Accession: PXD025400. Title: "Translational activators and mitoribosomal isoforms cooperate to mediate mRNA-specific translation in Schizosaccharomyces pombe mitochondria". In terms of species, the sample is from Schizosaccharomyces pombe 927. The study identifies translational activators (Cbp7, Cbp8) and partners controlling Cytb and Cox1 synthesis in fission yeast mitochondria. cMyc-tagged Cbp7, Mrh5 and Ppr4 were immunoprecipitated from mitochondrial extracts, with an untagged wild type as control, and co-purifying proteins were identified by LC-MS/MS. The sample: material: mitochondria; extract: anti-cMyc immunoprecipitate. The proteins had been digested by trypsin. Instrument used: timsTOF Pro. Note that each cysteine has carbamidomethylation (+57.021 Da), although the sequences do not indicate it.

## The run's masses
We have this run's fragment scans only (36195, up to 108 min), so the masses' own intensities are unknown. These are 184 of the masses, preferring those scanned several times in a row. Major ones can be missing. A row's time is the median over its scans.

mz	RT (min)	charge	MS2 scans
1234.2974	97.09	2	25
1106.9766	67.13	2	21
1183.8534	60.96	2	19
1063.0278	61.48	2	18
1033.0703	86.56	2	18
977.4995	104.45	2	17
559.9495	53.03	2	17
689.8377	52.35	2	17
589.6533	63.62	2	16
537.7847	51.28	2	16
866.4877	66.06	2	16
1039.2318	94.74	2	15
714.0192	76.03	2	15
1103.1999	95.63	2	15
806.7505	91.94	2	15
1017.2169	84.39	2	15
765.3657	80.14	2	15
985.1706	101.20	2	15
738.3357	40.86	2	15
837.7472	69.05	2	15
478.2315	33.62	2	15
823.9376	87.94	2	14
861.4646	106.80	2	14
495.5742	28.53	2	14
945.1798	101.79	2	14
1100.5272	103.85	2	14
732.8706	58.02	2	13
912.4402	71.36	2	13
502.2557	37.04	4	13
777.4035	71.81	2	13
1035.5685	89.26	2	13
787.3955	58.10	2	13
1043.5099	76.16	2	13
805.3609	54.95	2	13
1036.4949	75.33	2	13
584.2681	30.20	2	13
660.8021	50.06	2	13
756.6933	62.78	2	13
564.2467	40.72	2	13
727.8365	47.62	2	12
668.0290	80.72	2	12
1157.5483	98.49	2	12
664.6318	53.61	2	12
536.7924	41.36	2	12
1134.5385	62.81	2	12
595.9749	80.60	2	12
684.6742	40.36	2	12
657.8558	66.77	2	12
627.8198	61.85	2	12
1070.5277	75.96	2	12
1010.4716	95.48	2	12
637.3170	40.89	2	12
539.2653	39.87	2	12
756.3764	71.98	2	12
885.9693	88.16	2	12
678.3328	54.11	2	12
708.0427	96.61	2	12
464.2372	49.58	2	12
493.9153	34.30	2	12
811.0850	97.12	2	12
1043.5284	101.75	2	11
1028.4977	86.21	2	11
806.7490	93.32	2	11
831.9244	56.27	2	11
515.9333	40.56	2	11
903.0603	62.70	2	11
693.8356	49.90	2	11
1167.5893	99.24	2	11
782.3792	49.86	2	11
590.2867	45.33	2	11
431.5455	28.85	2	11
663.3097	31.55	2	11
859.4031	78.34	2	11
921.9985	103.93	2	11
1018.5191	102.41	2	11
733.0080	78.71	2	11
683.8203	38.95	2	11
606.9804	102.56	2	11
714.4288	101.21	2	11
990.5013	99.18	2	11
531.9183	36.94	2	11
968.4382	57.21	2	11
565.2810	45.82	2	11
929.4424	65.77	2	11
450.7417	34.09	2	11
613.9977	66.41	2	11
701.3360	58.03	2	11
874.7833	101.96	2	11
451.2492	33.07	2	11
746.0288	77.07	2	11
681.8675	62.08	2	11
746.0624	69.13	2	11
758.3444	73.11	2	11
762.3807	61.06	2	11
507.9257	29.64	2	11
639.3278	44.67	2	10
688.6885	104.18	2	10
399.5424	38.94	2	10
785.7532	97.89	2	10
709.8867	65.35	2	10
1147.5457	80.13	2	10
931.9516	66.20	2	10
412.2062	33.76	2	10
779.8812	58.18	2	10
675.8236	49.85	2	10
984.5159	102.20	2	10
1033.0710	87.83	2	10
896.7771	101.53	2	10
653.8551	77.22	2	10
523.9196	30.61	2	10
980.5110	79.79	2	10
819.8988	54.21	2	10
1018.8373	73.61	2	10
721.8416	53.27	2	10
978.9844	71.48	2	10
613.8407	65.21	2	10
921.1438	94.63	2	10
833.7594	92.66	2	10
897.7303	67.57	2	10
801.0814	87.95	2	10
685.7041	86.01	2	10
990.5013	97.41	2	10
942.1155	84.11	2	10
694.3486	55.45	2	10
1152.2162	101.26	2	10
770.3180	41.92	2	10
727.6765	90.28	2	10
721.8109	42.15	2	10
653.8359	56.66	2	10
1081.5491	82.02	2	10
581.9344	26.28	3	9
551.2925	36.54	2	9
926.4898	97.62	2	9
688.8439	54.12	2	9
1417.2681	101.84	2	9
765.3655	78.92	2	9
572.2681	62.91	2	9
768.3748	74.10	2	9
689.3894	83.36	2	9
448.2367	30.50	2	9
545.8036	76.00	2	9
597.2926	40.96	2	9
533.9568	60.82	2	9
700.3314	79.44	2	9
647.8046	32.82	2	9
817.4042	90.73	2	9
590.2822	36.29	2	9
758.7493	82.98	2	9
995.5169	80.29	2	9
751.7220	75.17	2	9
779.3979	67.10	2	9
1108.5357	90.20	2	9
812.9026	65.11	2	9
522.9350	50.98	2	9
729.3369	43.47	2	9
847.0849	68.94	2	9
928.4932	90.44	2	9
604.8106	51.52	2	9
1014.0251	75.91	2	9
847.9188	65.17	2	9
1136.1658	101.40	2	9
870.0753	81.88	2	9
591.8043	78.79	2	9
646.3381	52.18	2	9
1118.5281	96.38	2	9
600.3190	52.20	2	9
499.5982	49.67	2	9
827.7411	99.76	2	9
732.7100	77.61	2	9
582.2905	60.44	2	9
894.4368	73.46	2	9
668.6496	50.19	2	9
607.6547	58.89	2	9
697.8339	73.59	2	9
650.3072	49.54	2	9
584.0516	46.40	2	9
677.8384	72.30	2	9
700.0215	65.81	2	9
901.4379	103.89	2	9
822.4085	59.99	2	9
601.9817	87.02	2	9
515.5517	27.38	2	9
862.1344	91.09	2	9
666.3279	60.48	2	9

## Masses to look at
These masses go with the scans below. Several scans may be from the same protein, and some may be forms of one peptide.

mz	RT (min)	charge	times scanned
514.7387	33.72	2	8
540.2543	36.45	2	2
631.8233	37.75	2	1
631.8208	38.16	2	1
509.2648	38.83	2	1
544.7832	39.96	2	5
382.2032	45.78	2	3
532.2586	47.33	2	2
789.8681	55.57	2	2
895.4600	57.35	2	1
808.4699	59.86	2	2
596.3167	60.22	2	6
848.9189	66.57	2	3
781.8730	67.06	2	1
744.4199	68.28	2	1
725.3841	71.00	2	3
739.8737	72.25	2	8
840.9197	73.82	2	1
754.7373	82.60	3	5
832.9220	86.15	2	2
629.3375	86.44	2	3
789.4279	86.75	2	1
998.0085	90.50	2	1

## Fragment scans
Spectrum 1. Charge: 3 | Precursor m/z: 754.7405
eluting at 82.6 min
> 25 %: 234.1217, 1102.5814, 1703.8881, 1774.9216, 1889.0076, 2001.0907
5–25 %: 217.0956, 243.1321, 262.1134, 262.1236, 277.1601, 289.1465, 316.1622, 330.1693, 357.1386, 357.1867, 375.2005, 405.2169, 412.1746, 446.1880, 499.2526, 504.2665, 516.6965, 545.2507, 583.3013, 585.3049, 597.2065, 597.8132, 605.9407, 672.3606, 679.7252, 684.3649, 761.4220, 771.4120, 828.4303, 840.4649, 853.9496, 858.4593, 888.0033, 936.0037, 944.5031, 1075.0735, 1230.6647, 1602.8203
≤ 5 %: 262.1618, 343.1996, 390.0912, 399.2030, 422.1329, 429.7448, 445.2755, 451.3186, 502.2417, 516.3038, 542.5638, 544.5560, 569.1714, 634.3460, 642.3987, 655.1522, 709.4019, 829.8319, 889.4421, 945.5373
Fragment assignments: 504.2665 is y4; 858.4593 is y8; 1102.5814 is y10; 1230.6647 is y11; 1602.8203 is y15; 1703.8881 is y16; 1774.9216 is y17; 944.5031 is y18 2+; 2001.0907 is y19; 262.1236 is b2; 375.2005 is b3; 936.0037 is y18-NH3 2+; 357.1867 is b3-H2O; 771.4120 is b15-NH3 2+; 234.1217 is a2; 343.1996 is int. IATG; 399.2030 is int. PFPG
Putative peptide: NFIIATGSEVKPFPGVTIDEK
Conf.: 90%

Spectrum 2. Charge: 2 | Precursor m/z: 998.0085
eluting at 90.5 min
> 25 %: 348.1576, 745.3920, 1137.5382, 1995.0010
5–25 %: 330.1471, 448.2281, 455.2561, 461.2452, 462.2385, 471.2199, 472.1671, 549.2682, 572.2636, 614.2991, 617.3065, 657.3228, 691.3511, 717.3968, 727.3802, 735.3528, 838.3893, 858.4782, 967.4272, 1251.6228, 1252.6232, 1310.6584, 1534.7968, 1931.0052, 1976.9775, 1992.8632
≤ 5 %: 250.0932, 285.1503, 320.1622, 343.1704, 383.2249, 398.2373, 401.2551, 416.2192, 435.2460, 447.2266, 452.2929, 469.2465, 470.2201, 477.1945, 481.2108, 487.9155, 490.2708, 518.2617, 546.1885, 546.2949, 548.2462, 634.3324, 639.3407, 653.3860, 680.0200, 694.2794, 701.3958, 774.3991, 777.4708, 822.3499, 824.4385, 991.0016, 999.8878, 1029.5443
Fragment assignments: 448.2281 is y3; 634.3324 is y5; 691.3511 is y6; 838.3893 is y7; 967.4272 is y8; 1137.5382 is y10; 1534.7968 is y15; 824.4385 is y16 2+; 348.1576 is b3; 461.2452 is b4; 518.2617 is b5; 745.3920 is b8; 858.4782 is b9; 617.3065 is y5-NH3; 330.1471 is b3-H2O; 614.2991 is b7-H2O; 727.3802 is b8-H2O; 320.1622 is a3; 490.2708 is a5; 717.3968 is a8; 1995.0010 is precursor
Putative peptide: M[Oxidation]TVLGGGIIGLEM[Oxidation]GSVWSR
Conf.: 99%

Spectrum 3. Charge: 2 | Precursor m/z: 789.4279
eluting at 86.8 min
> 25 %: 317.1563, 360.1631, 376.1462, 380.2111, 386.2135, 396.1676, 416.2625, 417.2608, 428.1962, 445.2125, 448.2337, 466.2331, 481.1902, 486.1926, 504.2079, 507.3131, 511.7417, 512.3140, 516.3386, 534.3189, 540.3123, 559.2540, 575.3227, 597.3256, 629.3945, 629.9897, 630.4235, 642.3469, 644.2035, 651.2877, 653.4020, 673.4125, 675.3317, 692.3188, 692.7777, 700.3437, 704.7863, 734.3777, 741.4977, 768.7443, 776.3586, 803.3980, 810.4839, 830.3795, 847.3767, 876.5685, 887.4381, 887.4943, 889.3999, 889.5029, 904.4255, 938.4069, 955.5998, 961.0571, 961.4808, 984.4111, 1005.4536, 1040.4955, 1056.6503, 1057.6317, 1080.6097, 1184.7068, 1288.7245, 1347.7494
Fragment assignments: 416.2625 is y4; 741.4977 is y7; 955.5998 is y9; 1056.6503 is y10; 1184.7068 is y11; 1347.7494 is y12; 376.1462 is b3-H2O; 504.2079 is b4-H2O
Putative peptide: ETYQTDVLLVAIGR
Conf.: 90%

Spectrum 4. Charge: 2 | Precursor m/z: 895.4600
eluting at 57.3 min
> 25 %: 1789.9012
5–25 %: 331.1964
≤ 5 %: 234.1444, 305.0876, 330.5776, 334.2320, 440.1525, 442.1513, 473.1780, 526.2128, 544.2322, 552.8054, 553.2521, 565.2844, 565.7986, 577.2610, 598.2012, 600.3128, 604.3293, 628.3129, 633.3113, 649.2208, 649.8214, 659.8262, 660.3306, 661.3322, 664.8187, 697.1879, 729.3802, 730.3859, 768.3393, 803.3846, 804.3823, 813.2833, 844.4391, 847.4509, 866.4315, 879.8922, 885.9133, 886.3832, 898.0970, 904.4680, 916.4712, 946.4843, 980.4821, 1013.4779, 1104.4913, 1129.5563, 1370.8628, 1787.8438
Fragment assignments: 234.1444 is y2; 331.1964 is y3; 661.3322 is y6; 803.3846 is b8; 916.4712 is b9; 1129.5563 is b11; 565.2844 is b11 2+; 729.3802 is y14-H2O 2+; 1013.4779 is b10-NH3; 664.8187 is b13-H2O 2+; 1789.9012 is precursor; 804.3823 is b8 13C
Putative peptide: RGTLGGTCLNVGCIPSK
Conf.: 90%

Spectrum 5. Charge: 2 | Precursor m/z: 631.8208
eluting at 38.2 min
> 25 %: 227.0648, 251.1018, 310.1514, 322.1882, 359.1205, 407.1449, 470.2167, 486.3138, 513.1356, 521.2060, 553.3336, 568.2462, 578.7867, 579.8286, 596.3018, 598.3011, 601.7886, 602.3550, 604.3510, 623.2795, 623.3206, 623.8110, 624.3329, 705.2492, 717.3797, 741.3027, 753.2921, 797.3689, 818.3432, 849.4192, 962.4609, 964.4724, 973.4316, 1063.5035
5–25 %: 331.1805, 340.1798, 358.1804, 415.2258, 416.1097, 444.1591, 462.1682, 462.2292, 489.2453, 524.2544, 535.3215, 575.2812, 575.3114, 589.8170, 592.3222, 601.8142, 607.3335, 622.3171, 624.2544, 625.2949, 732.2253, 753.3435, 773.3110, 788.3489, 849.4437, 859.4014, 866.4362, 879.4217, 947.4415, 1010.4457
Fragment assignments: 602.3550 is y6; 717.3797 is y7; 962.4609 is y9; 1063.5035 is y10; 596.3018 is y11 2+; 415.2258 is b4; 623.3206 is precursor-NH3 2+
Putative peptide: AKTNMDADGLVK
Conf.: 99%

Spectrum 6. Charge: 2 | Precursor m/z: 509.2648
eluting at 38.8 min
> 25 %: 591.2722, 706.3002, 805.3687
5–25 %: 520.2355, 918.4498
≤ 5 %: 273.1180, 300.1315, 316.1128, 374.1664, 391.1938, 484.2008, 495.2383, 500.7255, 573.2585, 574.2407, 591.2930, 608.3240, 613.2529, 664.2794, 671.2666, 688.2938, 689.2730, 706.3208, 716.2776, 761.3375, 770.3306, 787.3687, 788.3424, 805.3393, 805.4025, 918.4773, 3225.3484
Fragment assignments: 391.1938 is y3; 520.2355 is y4; 591.2722 is y5; 706.3002 is y6; 805.3687 is y7; 918.4498 is y8; 273.1180 is y2-NH3; 374.1664 is y3-NH3; 573.2585 is y5-H2O; 574.2407 is y5-NH3; 688.2938 is y6-H2O; 689.2730 is y6-NH3; 788.3424 is y7-NH3; 316.1128 is int. DAE
Putative peptide: VIVDAETDR
Conf.: 99%

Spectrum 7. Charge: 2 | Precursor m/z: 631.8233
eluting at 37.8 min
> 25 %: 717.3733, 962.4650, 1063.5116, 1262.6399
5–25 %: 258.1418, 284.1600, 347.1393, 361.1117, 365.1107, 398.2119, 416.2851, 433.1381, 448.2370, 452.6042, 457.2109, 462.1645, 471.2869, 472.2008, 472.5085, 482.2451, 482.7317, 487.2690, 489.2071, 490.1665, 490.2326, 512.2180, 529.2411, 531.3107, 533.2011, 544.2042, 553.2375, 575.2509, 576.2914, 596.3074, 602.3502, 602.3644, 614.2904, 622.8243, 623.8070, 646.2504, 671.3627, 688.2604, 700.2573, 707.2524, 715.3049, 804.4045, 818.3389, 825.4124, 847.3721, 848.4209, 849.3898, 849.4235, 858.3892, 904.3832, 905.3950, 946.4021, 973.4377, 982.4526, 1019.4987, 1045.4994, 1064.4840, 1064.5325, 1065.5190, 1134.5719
The same precursor as scan 5 and at about the same time. Recurring here: that scan's y6, y7, y9, y10 and y11 2+.
Fragment assignments: 416.2851 is y4; 531.3107 is y5; 602.3502 is y6; 717.3733 is y7; 848.4209 is y8; 962.4650 is y9; 1063.5116 is y10; 596.3074 is y11 2+; 847.3721 is b8; 904.3832 is b9; 1045.4994 is y10-H2O; 284.1600 is b3-NH3; 529.2411 is b5-NH3; 715.3049 is b7-NH3; 622.8243 is precursor-H2O 2+; 1262.6399 is precursor; 347.1393 is int. TNM; 433.1381 is int. MDAD; 462.1645 is int. TNMD
Putative peptide: AKTNMDADGLVK
Conf.: 99%

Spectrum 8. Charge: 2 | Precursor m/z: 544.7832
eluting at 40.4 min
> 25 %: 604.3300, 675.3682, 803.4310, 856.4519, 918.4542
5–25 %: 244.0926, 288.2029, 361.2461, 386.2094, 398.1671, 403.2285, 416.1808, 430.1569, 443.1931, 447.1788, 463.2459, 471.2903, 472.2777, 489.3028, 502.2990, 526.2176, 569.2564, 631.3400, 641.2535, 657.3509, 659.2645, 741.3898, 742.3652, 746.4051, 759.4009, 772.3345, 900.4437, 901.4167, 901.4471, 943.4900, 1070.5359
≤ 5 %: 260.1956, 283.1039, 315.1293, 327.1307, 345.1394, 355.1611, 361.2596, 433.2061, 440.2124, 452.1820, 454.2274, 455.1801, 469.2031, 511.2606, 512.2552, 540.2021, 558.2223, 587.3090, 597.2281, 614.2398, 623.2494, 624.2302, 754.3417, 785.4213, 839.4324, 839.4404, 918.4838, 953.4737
Fragment assignments: 260.1956 is y2; 361.2461 is y3; 489.3028 is y4; 604.3300 is y5; 675.3682 is y6; 746.4051 is y7; 803.4310 is y8; 918.4542 is y9; 471.2903 is y4-H2O; 472.2777 is y4-NH3; 587.3090 is y5-NH3; 657.3509 is y6-H2O; 785.4213 is y8-H2O; 900.4437 is y9-H2O; 901.4167 is y9-NH3; 244.0926 is int. DQ; 315.1293 is int. ADQ; 327.1307 is int. DQT-H2O; 345.1394 is int. DQT; 416.1808 is int. ADQT
Putative peptide: GIDGAADQTIK
Conf.: 99%
Probably co-isolated: M[Oxidation]SPQEVDLR [z=2] - 288.2029 is y2; 403.2285 is y3; 502.2990 is y4; 631.3400 is y5; 759.4009 is y6; 856.4519 is y7; 943.4900 is y8

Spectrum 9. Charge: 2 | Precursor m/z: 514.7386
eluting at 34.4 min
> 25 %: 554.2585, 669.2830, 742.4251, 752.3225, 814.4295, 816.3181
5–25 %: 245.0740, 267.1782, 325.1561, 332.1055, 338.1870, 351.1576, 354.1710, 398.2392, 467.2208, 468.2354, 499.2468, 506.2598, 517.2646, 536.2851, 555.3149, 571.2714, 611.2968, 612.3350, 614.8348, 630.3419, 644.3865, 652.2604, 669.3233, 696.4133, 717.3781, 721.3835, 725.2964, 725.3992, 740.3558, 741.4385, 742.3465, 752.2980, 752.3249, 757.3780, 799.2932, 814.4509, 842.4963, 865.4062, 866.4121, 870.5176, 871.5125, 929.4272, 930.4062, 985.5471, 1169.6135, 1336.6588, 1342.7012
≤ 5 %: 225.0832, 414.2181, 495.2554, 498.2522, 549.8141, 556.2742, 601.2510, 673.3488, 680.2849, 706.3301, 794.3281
Fragment assignments: 338.1870 is y2; 467.2208 is y3; 554.2585 is y4; 669.2830 is y5; 816.3181 is y6; 652.2604 is y5-NH3; 752.3225 is y6-CH4SO; 799.2932 is y6-NH3; 865.4062 is y7-CH4SO; 498.2522 is b5-CH4SO; 332.1055 is int. DSE
Putative peptide: VIM[Oxidation]DSEYR
Conf.: 99%

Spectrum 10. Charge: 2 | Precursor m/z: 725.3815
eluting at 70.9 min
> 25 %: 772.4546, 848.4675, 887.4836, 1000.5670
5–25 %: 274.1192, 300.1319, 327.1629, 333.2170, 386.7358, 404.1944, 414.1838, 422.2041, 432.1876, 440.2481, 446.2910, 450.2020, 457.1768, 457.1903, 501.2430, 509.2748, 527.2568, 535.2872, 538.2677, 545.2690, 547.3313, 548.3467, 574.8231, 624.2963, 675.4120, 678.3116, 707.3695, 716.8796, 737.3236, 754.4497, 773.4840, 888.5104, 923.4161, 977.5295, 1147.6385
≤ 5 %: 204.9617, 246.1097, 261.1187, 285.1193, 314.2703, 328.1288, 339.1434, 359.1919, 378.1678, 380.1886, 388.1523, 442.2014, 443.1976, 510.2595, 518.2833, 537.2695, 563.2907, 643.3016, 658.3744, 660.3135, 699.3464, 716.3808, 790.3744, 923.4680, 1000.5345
Fragment assignments: 333.2170 is y3; 446.2910 is y4; 675.4120 is y6; 772.4546 is y7; 386.7358 is y7 2+; 887.4836 is y8; 1000.5670 is y9; 1147.6385 is y10; 450.2020 is b5; 563.2907 is b6; 678.3116 is b7; 658.3744 is y6-NH3; 754.4497 is y7-H2O; 285.1193 is b4-H2O; 432.1876 is b5-H2O; 545.2690 is b6-H2O; 422.2041 is a5; 535.2872 is a6; 716.3808 is precursor-H2O 2+; 716.8796 is precursor-NH3 2+; 246.1097 is int. TGS
Putative peptide: GTGSFIDPQTLSVK
Conf.: 99%

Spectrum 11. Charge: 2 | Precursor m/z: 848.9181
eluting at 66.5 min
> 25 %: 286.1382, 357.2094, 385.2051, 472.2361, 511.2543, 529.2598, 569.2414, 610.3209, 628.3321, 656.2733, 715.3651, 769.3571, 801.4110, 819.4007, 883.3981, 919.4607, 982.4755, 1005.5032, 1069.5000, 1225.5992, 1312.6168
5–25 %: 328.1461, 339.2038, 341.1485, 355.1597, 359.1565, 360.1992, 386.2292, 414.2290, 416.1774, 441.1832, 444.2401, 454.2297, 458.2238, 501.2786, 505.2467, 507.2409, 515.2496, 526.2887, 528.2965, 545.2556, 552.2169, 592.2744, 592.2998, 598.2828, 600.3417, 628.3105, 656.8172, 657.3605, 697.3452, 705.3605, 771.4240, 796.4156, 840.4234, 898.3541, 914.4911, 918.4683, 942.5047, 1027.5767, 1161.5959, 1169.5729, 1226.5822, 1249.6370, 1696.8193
Fragment assignments: 441.1832 is y3; 569.2414 is y4; 656.2733 is y5; 769.3571 is y6; 883.3981 is y7; 982.4755 is y8; 1069.5000 is y9; 1225.5992 is y11; 1312.6168 is y12; 656.8172 is y12 2+; 286.1382 is b3; 385.2051 is b4; 472.2361 is b5; 529.2598 is b6; 628.3321 is b7; 715.3651 is b8; 505.2467 is y4-CH4SO; 552.2169 is y4-NH3; 592.2744 is y5-CH4SO; 705.3605 is y6-CH4SO; 819.4007 is y7-CH4SO; 918.4683 is y8-CH4SO; 1005.5032 is y9-CH4SO; 1161.5959 is y11-CH4SO; 454.2297 is b5-H2O; 511.2543 is b6-H2O; 610.3209 is b7-H2O; 697.3452 is b8-H2O; 796.4156 is b9-H2O; 1696.8193 is precursor; 359.1565 is int. DVSG
Putative peptide: GIDVSGVSVNLSQM[Oxidation]M[Oxidation]K
Conf.: 99%

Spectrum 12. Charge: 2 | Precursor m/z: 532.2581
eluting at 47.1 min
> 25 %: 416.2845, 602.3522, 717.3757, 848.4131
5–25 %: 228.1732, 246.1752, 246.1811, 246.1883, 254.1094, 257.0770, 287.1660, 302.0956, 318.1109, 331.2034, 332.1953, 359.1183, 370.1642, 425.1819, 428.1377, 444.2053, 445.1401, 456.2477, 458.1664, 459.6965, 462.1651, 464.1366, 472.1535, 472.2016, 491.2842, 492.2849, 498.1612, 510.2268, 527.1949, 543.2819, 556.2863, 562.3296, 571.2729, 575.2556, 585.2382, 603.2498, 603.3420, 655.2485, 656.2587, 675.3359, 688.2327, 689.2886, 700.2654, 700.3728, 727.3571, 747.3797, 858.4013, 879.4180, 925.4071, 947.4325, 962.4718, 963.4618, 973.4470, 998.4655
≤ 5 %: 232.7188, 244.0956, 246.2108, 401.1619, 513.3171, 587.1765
Relative to scan 5, this peptide measures about 199.13 Da lighter. Shared peaks include that scan's y6, y7 and y9.
Fragment assignments: 246.1811 is y2; 416.2845 is y4; 602.3522 is y6; 717.3757 is y7; 848.4131 is y8; 962.4718 is y9; 462.1651 is b4; 445.1401 is b4-NH3; 688.2327 is b7-NH3; 302.0956 is int. DAD; 318.1109 is int. MDA; 359.1183 is int. DADG
Putative peptide: TNMDADGLVK
Conf.: 99%

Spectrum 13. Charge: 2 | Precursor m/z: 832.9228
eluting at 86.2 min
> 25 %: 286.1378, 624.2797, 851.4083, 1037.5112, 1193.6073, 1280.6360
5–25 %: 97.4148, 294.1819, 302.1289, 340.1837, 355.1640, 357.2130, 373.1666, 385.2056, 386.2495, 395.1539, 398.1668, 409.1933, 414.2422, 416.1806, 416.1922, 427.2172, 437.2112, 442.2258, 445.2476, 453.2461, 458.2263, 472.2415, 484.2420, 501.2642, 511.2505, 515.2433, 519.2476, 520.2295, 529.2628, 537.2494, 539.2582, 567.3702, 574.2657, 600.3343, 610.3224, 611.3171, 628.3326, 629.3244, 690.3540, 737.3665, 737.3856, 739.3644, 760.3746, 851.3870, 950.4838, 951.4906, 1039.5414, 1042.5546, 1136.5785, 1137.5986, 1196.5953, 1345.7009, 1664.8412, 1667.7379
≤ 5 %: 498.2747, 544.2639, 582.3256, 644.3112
Against scan 11, this peptide measures about 31.99 Da lighter. Recurring here: that scan's b3, b4, b5, b6 and b7. Moved by the same mass: that scan's y3 to 409.1933, y4 to 537.2494, y5 to 624.2797, y6 to 737.3665, y7 to 851.4083.
Fragment assignments: 409.1933 is y3; 537.2494 is y4; 624.2797 is y5; 737.3665 is y6; 851.4083 is y7; 950.4838 is y8; 1037.5112 is y9; 1136.5785 is y10; 1193.6073 is y11; 1280.6360 is y12; 690.3540 is y13 2+; 286.1378 is b3; 385.2056 is b4; 472.2415 is b5; 529.2628 is b6; 628.3326 is b7; 520.2295 is y4-NH3; 739.3644 is y14-NH3 2+; 511.2505 is b6-H2O; 610.3224 is b7-H2O; 357.2130 is a4; 501.2642 is a6; 600.3343 is a7; 1664.8412 is precursor; 951.4906 is y8 13C
Putative peptide: GIDVSGVSVNLSQMMK
Conf.: 99%

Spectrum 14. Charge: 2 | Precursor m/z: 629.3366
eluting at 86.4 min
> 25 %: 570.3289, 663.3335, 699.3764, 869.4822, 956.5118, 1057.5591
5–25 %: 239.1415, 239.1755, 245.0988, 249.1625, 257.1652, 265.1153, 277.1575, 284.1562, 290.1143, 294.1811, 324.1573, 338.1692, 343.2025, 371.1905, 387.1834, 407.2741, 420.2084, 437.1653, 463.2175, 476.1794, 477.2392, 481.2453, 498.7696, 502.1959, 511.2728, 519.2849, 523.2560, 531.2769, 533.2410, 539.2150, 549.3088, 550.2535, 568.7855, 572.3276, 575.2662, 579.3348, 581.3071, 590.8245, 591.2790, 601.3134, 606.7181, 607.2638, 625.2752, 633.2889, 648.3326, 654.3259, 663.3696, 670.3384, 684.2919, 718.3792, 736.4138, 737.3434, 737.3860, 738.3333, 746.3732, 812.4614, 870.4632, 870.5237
Fragment assignments: 294.1811 is y2; 570.3289 is y4; 699.3764 is y5; 812.4614 is y6; 869.4822 is y7; 956.5118 is y8; 1057.5591 is y9; 277.1575 is y2-NH3; 284.1562 is b3-H2O; 371.1905 is b4-H2O; 670.3384 is b7-H2O; 463.2175 is int. GIEY; 519.2849 is int. IEYL
Putative peptide: SLTSGIEYLFK
Conf.: 99%

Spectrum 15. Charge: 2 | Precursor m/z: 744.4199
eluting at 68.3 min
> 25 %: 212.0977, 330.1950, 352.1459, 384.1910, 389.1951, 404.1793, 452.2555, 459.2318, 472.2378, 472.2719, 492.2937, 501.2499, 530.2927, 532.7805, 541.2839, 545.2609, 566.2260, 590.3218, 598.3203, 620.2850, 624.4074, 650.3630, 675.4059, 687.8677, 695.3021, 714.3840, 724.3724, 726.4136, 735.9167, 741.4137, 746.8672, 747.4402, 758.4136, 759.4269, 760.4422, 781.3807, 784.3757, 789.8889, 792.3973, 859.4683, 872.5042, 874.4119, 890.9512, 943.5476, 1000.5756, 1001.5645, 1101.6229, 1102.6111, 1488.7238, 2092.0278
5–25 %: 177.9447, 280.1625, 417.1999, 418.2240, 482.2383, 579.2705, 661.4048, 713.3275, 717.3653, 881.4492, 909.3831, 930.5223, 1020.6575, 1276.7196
Fragment assignments: 472.2719 is y4; 759.4269 is y7; 872.5042 is y8; 943.5476 is y9; 1000.5756 is y10; 1101.6229 is y11; 687.8677 is y14 2+; 741.4137 is y7-H2O; 598.3203 is b7-H2O; 735.9167 is precursor-NH3 2+; 417.1999 is int. SLSE
Putative peptide: IVSSTGALSLSEVPK
Conf.: 99%

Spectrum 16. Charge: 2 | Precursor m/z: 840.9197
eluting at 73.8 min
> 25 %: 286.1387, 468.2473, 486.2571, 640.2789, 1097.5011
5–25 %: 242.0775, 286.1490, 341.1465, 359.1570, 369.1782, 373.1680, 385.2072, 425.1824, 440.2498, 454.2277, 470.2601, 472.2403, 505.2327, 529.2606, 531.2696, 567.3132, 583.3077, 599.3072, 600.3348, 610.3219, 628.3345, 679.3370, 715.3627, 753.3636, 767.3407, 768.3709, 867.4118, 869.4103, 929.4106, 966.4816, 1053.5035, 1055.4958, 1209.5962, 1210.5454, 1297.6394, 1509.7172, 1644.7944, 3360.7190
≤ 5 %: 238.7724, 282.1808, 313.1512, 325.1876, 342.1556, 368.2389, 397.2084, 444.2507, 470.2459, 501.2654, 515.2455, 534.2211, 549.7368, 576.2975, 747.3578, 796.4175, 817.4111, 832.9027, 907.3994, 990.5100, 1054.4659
Against scan 11, the neutral mass is about 16.00 Da lighter. Shared peaks include that scan's b3, b4, b5, b6, b7 and b8. Shifted by that mass: that scan's y3 to 425.1824, y5 to 640.2789, y6 to 753.3636, y7 to 867.4118, y8 to 966.4816.
Fragment assignments: 425.1824 is y3; 640.2789 is y5; 753.3636 is y6; 867.4118 is y7; 966.4816 is y8; 1053.5035 is y9; 1209.5962 is y11; 286.1387 is b3; 385.2072 is b4; 472.2403 is b5; 529.2606 is b6; 628.3345 is b7; 715.3627 is b8; 747.3578 is y14-NH3 2+; 454.2277 is b5-H2O; 610.3219 is b7-H2O; 796.4175 is b9-H2O; 501.2654 is a6; 600.3348 is a7; 359.1570 is int. DVSG
Putative peptide: GIDVSGVSVNLSQM[Oxidation]MK
Conf.: 55%
Runners-up: GIDVSGVSVNLSQMM[Oxidation]K (45%)
The site of the modification is ambiguous.

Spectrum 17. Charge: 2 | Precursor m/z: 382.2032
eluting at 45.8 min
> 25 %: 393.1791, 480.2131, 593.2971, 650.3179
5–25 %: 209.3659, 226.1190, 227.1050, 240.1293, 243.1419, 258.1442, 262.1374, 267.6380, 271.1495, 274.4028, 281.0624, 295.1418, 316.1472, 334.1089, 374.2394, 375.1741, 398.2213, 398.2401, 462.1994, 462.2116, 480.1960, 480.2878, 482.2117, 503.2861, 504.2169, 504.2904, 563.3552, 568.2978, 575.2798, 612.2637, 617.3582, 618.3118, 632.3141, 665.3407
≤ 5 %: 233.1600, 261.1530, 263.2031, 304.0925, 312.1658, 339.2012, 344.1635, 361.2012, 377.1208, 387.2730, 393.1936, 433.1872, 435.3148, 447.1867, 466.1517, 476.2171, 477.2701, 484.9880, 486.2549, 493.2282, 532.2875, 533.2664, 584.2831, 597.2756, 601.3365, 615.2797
Fragment assignments: 262.1374 is y2; 393.1791 is y3; 480.2131 is y4; 593.2971 is y5; 650.3179 is y6; 375.1741 is y3-H2O; 462.1994 is y4-H2O; 575.2798 is y5-H2O; 632.3141 is y6-H2O; 258.1442 is int. GIS; 334.1089 is int. SMD
Putative peptide: LGISMDK
Conf.: 99%

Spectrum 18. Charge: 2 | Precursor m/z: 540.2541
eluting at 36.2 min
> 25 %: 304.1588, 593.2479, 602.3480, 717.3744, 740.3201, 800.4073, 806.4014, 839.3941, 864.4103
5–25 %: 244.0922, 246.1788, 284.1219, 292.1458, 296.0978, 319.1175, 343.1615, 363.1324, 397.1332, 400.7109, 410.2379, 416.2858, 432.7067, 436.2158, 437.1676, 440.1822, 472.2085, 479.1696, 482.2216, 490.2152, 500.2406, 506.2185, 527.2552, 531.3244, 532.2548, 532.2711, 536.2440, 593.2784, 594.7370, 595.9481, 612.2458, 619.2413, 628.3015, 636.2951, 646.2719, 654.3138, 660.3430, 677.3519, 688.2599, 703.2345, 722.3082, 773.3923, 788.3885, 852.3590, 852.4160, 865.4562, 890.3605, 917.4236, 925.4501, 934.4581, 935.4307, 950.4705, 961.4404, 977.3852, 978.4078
Relative to scan 12, this peptide measures about 15.99 Da heavier. The peaks in common include that scan's y2, y4, y6 and y7. Moved by the same mass: scan 12's y8 to 864.4103.
Fragment assignments: 246.1788 is y2; 416.2858 is y4; 602.3480 is y6; 717.3744 is y7; 864.4103 is y8; 432.7067 is y8 2+; 363.1324 is b3; 800.4073 is y8-CH4SO; 400.7109 is y8-CH4SO 2+; 703.2345 is b7-H2O
Putative peptide: TNM[Oxidation]DADGLVK
Conf.: 99%

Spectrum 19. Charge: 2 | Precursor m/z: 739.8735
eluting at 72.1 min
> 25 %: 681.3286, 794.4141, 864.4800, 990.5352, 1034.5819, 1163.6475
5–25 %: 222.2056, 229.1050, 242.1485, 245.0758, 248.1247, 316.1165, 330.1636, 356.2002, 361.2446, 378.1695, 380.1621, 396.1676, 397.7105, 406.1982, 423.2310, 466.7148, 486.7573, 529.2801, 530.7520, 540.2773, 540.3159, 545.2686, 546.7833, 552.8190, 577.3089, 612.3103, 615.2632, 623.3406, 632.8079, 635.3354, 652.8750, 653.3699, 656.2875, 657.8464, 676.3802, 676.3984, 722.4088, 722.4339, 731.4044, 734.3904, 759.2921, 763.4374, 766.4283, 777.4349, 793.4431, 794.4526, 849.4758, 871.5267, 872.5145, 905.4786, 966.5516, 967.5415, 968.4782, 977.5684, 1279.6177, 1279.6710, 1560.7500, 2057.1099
Fragment assignments: 623.3406 is y5; 722.4088 is y6; 793.4431 is y7; 864.4800 is y8; 977.5684 is y9; 1034.5819 is y10; 1163.6475 is y11; 316.1165 is b3; 615.2632 is b6; 242.1485 is int. GIA; 406.1982 is int. EYI
Putative peptide: AEDEGIAAVEYIAK
Conf.: 99%

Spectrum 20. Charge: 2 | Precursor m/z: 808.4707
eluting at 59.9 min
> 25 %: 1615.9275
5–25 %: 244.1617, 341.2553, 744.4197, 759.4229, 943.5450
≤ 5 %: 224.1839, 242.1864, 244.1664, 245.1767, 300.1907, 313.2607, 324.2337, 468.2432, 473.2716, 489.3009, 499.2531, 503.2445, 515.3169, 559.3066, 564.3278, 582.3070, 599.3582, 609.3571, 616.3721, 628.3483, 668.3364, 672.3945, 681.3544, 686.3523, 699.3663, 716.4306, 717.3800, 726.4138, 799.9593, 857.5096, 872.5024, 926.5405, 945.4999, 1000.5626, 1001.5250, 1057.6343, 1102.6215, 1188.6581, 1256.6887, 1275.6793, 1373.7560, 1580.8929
Against scan 15, the neutral mass is about 128.10 Da heavier. Shared peaks include scan 15's y7, y8, y9 and y10.
Fragment assignments: 244.1664 is y2; 559.3066 is y5; 672.3945 is y6; 759.4229 is y7; 872.5024 is y8; 943.5450 is y9; 1000.5626 is y10; 1188.6581 is y12; 1275.6793 is y13; 242.1864 is b2; 341.2553 is b3; 515.3169 is b5; 616.3721 is b6; 744.4197 is b8; 857.5096 is b9; 1057.6343 is b11; 324.2337 is b3-NH3; 726.4138 is b8-H2O; 926.5405 is b10-H2O; 564.3278 is b12-NH3 2+; 1256.6887 is b13-NH3; 628.3483 is b13-H2O 2+; 313.2607 is a3; 716.4306 is a8; 799.9593 is precursor-NH3 2+; 1615.9275 is precursor; 300.1907 is int. IVS
Putative peptide: KIVSSTGALSLSEVPK
Conf.: 99%

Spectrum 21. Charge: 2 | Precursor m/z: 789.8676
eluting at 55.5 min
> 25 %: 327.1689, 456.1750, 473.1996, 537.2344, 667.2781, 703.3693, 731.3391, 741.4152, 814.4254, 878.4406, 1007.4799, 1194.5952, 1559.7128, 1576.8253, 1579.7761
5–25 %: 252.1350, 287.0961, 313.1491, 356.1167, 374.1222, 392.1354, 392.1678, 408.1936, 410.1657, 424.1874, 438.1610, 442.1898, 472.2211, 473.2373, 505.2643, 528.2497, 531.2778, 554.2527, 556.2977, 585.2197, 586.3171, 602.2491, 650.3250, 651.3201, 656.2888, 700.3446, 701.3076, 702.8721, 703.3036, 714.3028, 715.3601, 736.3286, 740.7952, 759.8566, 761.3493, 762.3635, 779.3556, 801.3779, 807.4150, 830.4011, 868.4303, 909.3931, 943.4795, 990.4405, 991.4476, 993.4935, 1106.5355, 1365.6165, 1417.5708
Fragment assignments: 408.1936 is y3; 537.2344 is y4; 650.3250 is y5; 779.3556 is y6; 878.4406 is y7; 1007.4799 is y8; 1106.5355 is y9; 1365.6165 is y12; 473.1996 is b5; 701.3076 is b7; 473.2373 is y4-CH4SO; 586.3171 is y5-CH4SO; 715.3601 is y6-CH4SO; 761.3493 is y6-H2O; 943.4795 is y8-CH4SO; 990.4405 is y8-NH3; 731.3391 is y13-H2O 2+; 456.1750 is b5-NH3; 554.2527 is b6-H2O
Putative peptide: VNGDSVEVEIENM[Oxidation]K
Conf.: 99%

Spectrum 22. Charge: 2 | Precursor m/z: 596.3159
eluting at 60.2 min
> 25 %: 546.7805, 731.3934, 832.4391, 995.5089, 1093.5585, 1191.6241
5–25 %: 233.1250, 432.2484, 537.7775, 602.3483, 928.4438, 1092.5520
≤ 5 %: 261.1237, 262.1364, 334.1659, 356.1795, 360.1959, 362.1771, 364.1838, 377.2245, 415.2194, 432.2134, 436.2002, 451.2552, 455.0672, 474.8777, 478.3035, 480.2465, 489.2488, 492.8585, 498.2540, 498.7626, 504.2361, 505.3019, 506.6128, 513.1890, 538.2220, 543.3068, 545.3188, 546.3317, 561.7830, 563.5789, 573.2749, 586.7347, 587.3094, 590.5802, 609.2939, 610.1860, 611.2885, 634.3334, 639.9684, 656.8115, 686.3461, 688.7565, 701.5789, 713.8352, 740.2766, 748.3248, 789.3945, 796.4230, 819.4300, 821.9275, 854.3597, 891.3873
Fragment assignments: 262.1364 is y2; 432.2484 is y4; 545.3188 is y5; 602.3483 is y6; 731.3934 is y7; 832.4391 is y8; 995.5089 is y9; 498.2540 is y9 2+; 1092.5520 is y10; 546.7805 is y10 2+; 360.1959 is b3; 415.2194 is y4-NH3; 489.2488 is y9-H2O 2+; 537.7775 is y10-H2O 2+; 587.3094 is precursor-H2O 2+; 1191.6241 is precursor; 261.1237 is int. PY
Putative peptide: VPYTEGLGLDK
Conf.: 99%

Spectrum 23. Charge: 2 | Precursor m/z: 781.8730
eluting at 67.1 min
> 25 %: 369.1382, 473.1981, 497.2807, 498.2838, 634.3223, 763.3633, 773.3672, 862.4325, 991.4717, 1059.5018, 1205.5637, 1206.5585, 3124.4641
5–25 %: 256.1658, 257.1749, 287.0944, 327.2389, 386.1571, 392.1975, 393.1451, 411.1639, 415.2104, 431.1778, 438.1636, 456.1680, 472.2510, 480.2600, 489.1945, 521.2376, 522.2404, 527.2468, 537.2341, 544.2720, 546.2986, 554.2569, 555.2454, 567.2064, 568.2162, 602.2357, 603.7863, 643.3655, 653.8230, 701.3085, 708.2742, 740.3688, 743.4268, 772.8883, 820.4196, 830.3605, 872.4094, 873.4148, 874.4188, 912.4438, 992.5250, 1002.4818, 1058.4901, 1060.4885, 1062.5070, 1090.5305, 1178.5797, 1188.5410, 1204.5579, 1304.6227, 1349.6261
Compared with scan 21, this peptide measures about 15.99 Da lighter. Recurring here: that scan's b5 and b7. Shifted by that mass: scan 21's y3 to 392.1975, y4 to 521.2376, y5 to 634.3223, y6 to 763.3633, y7 to 862.4325.
Fragment assignments: 392.1975 is y3; 521.2376 is y4; 634.3223 is y5; 763.3633 is y6; 862.4325 is y7; 991.4717 is y8; 1349.6261 is y12; 473.1981 is b5; 701.3085 is b7; 369.1382 is b4-NH3; 456.1680 is b5-NH3; 554.2569 is b6-H2O; 555.2454 is b6-NH3; 431.1778 is int. DSVE
Putative peptide: VNGDSVEVEIENMK
Conf.: 98%

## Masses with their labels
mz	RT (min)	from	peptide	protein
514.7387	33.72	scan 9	VIM[Oxidation]DSEYR	dld1
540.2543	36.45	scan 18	TNM[Oxidation]DADGLVK	dld1
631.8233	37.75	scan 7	AKTNMDADGLVK	dld1
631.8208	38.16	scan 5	AKTNMDADGLVK	dld1
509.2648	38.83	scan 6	VIVDAETDR	dld1
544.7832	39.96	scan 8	GIDGAADQTIK	dld1
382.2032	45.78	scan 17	LGISMDK	dld1
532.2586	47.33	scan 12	TNMDADGLVK	dld1
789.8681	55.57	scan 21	VNGDSVEVEIENM[Oxidation]K	dld1
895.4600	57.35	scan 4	RGTLGGTCLNVGCIPSK	dld1
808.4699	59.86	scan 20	KIVSSTGALSLSEVPK	dld1
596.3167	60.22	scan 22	VPYTEGLGLDK	dld1
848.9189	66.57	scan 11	GIDVSGVSVNLSQM[Oxidation]M[Oxidation]K	dld1
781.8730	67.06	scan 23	VNGDSVEVEIENMK	dld1
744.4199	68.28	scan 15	IVSSTGALSLSEVPK	dld1
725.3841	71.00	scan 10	GTGSFIDPQTLSVK	dld1
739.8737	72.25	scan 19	AEDEGIAAVEYIAK	dld1
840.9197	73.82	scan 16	GIDVSGVSVNLSQM[Oxidation]MK (site uncertain)	dld1
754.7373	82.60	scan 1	NFIIATGSEVKPFPGVTIDEK	dld1
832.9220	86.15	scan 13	GIDVSGVSVNLSQMMK	dld1
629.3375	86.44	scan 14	SLTSGIEYLFK	dld1
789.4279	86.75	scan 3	ETYQTDVLLVAIGR	dld1
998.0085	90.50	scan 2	M[Oxidation]TVLGGGIIGLEM[Oxidation]GSVWSR	dld1

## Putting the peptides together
- Scans 1, 2, 3, 4, 5, 6, 7, 8, 9, 10, 11, 12, 13, 14, 15, 16, 17, 18, 19, 20, 21, 22 and 23: 18 peptides of Dihydrolipoyl dehydrogenase, mitochondrial (dld1, O00087). These scans cover residues 77-93, 113-128, 136-146, 155-179, 182-218, 220-238, 286-299, 304-335, 339-346, 368-381 and 431-451 of its 511 residues.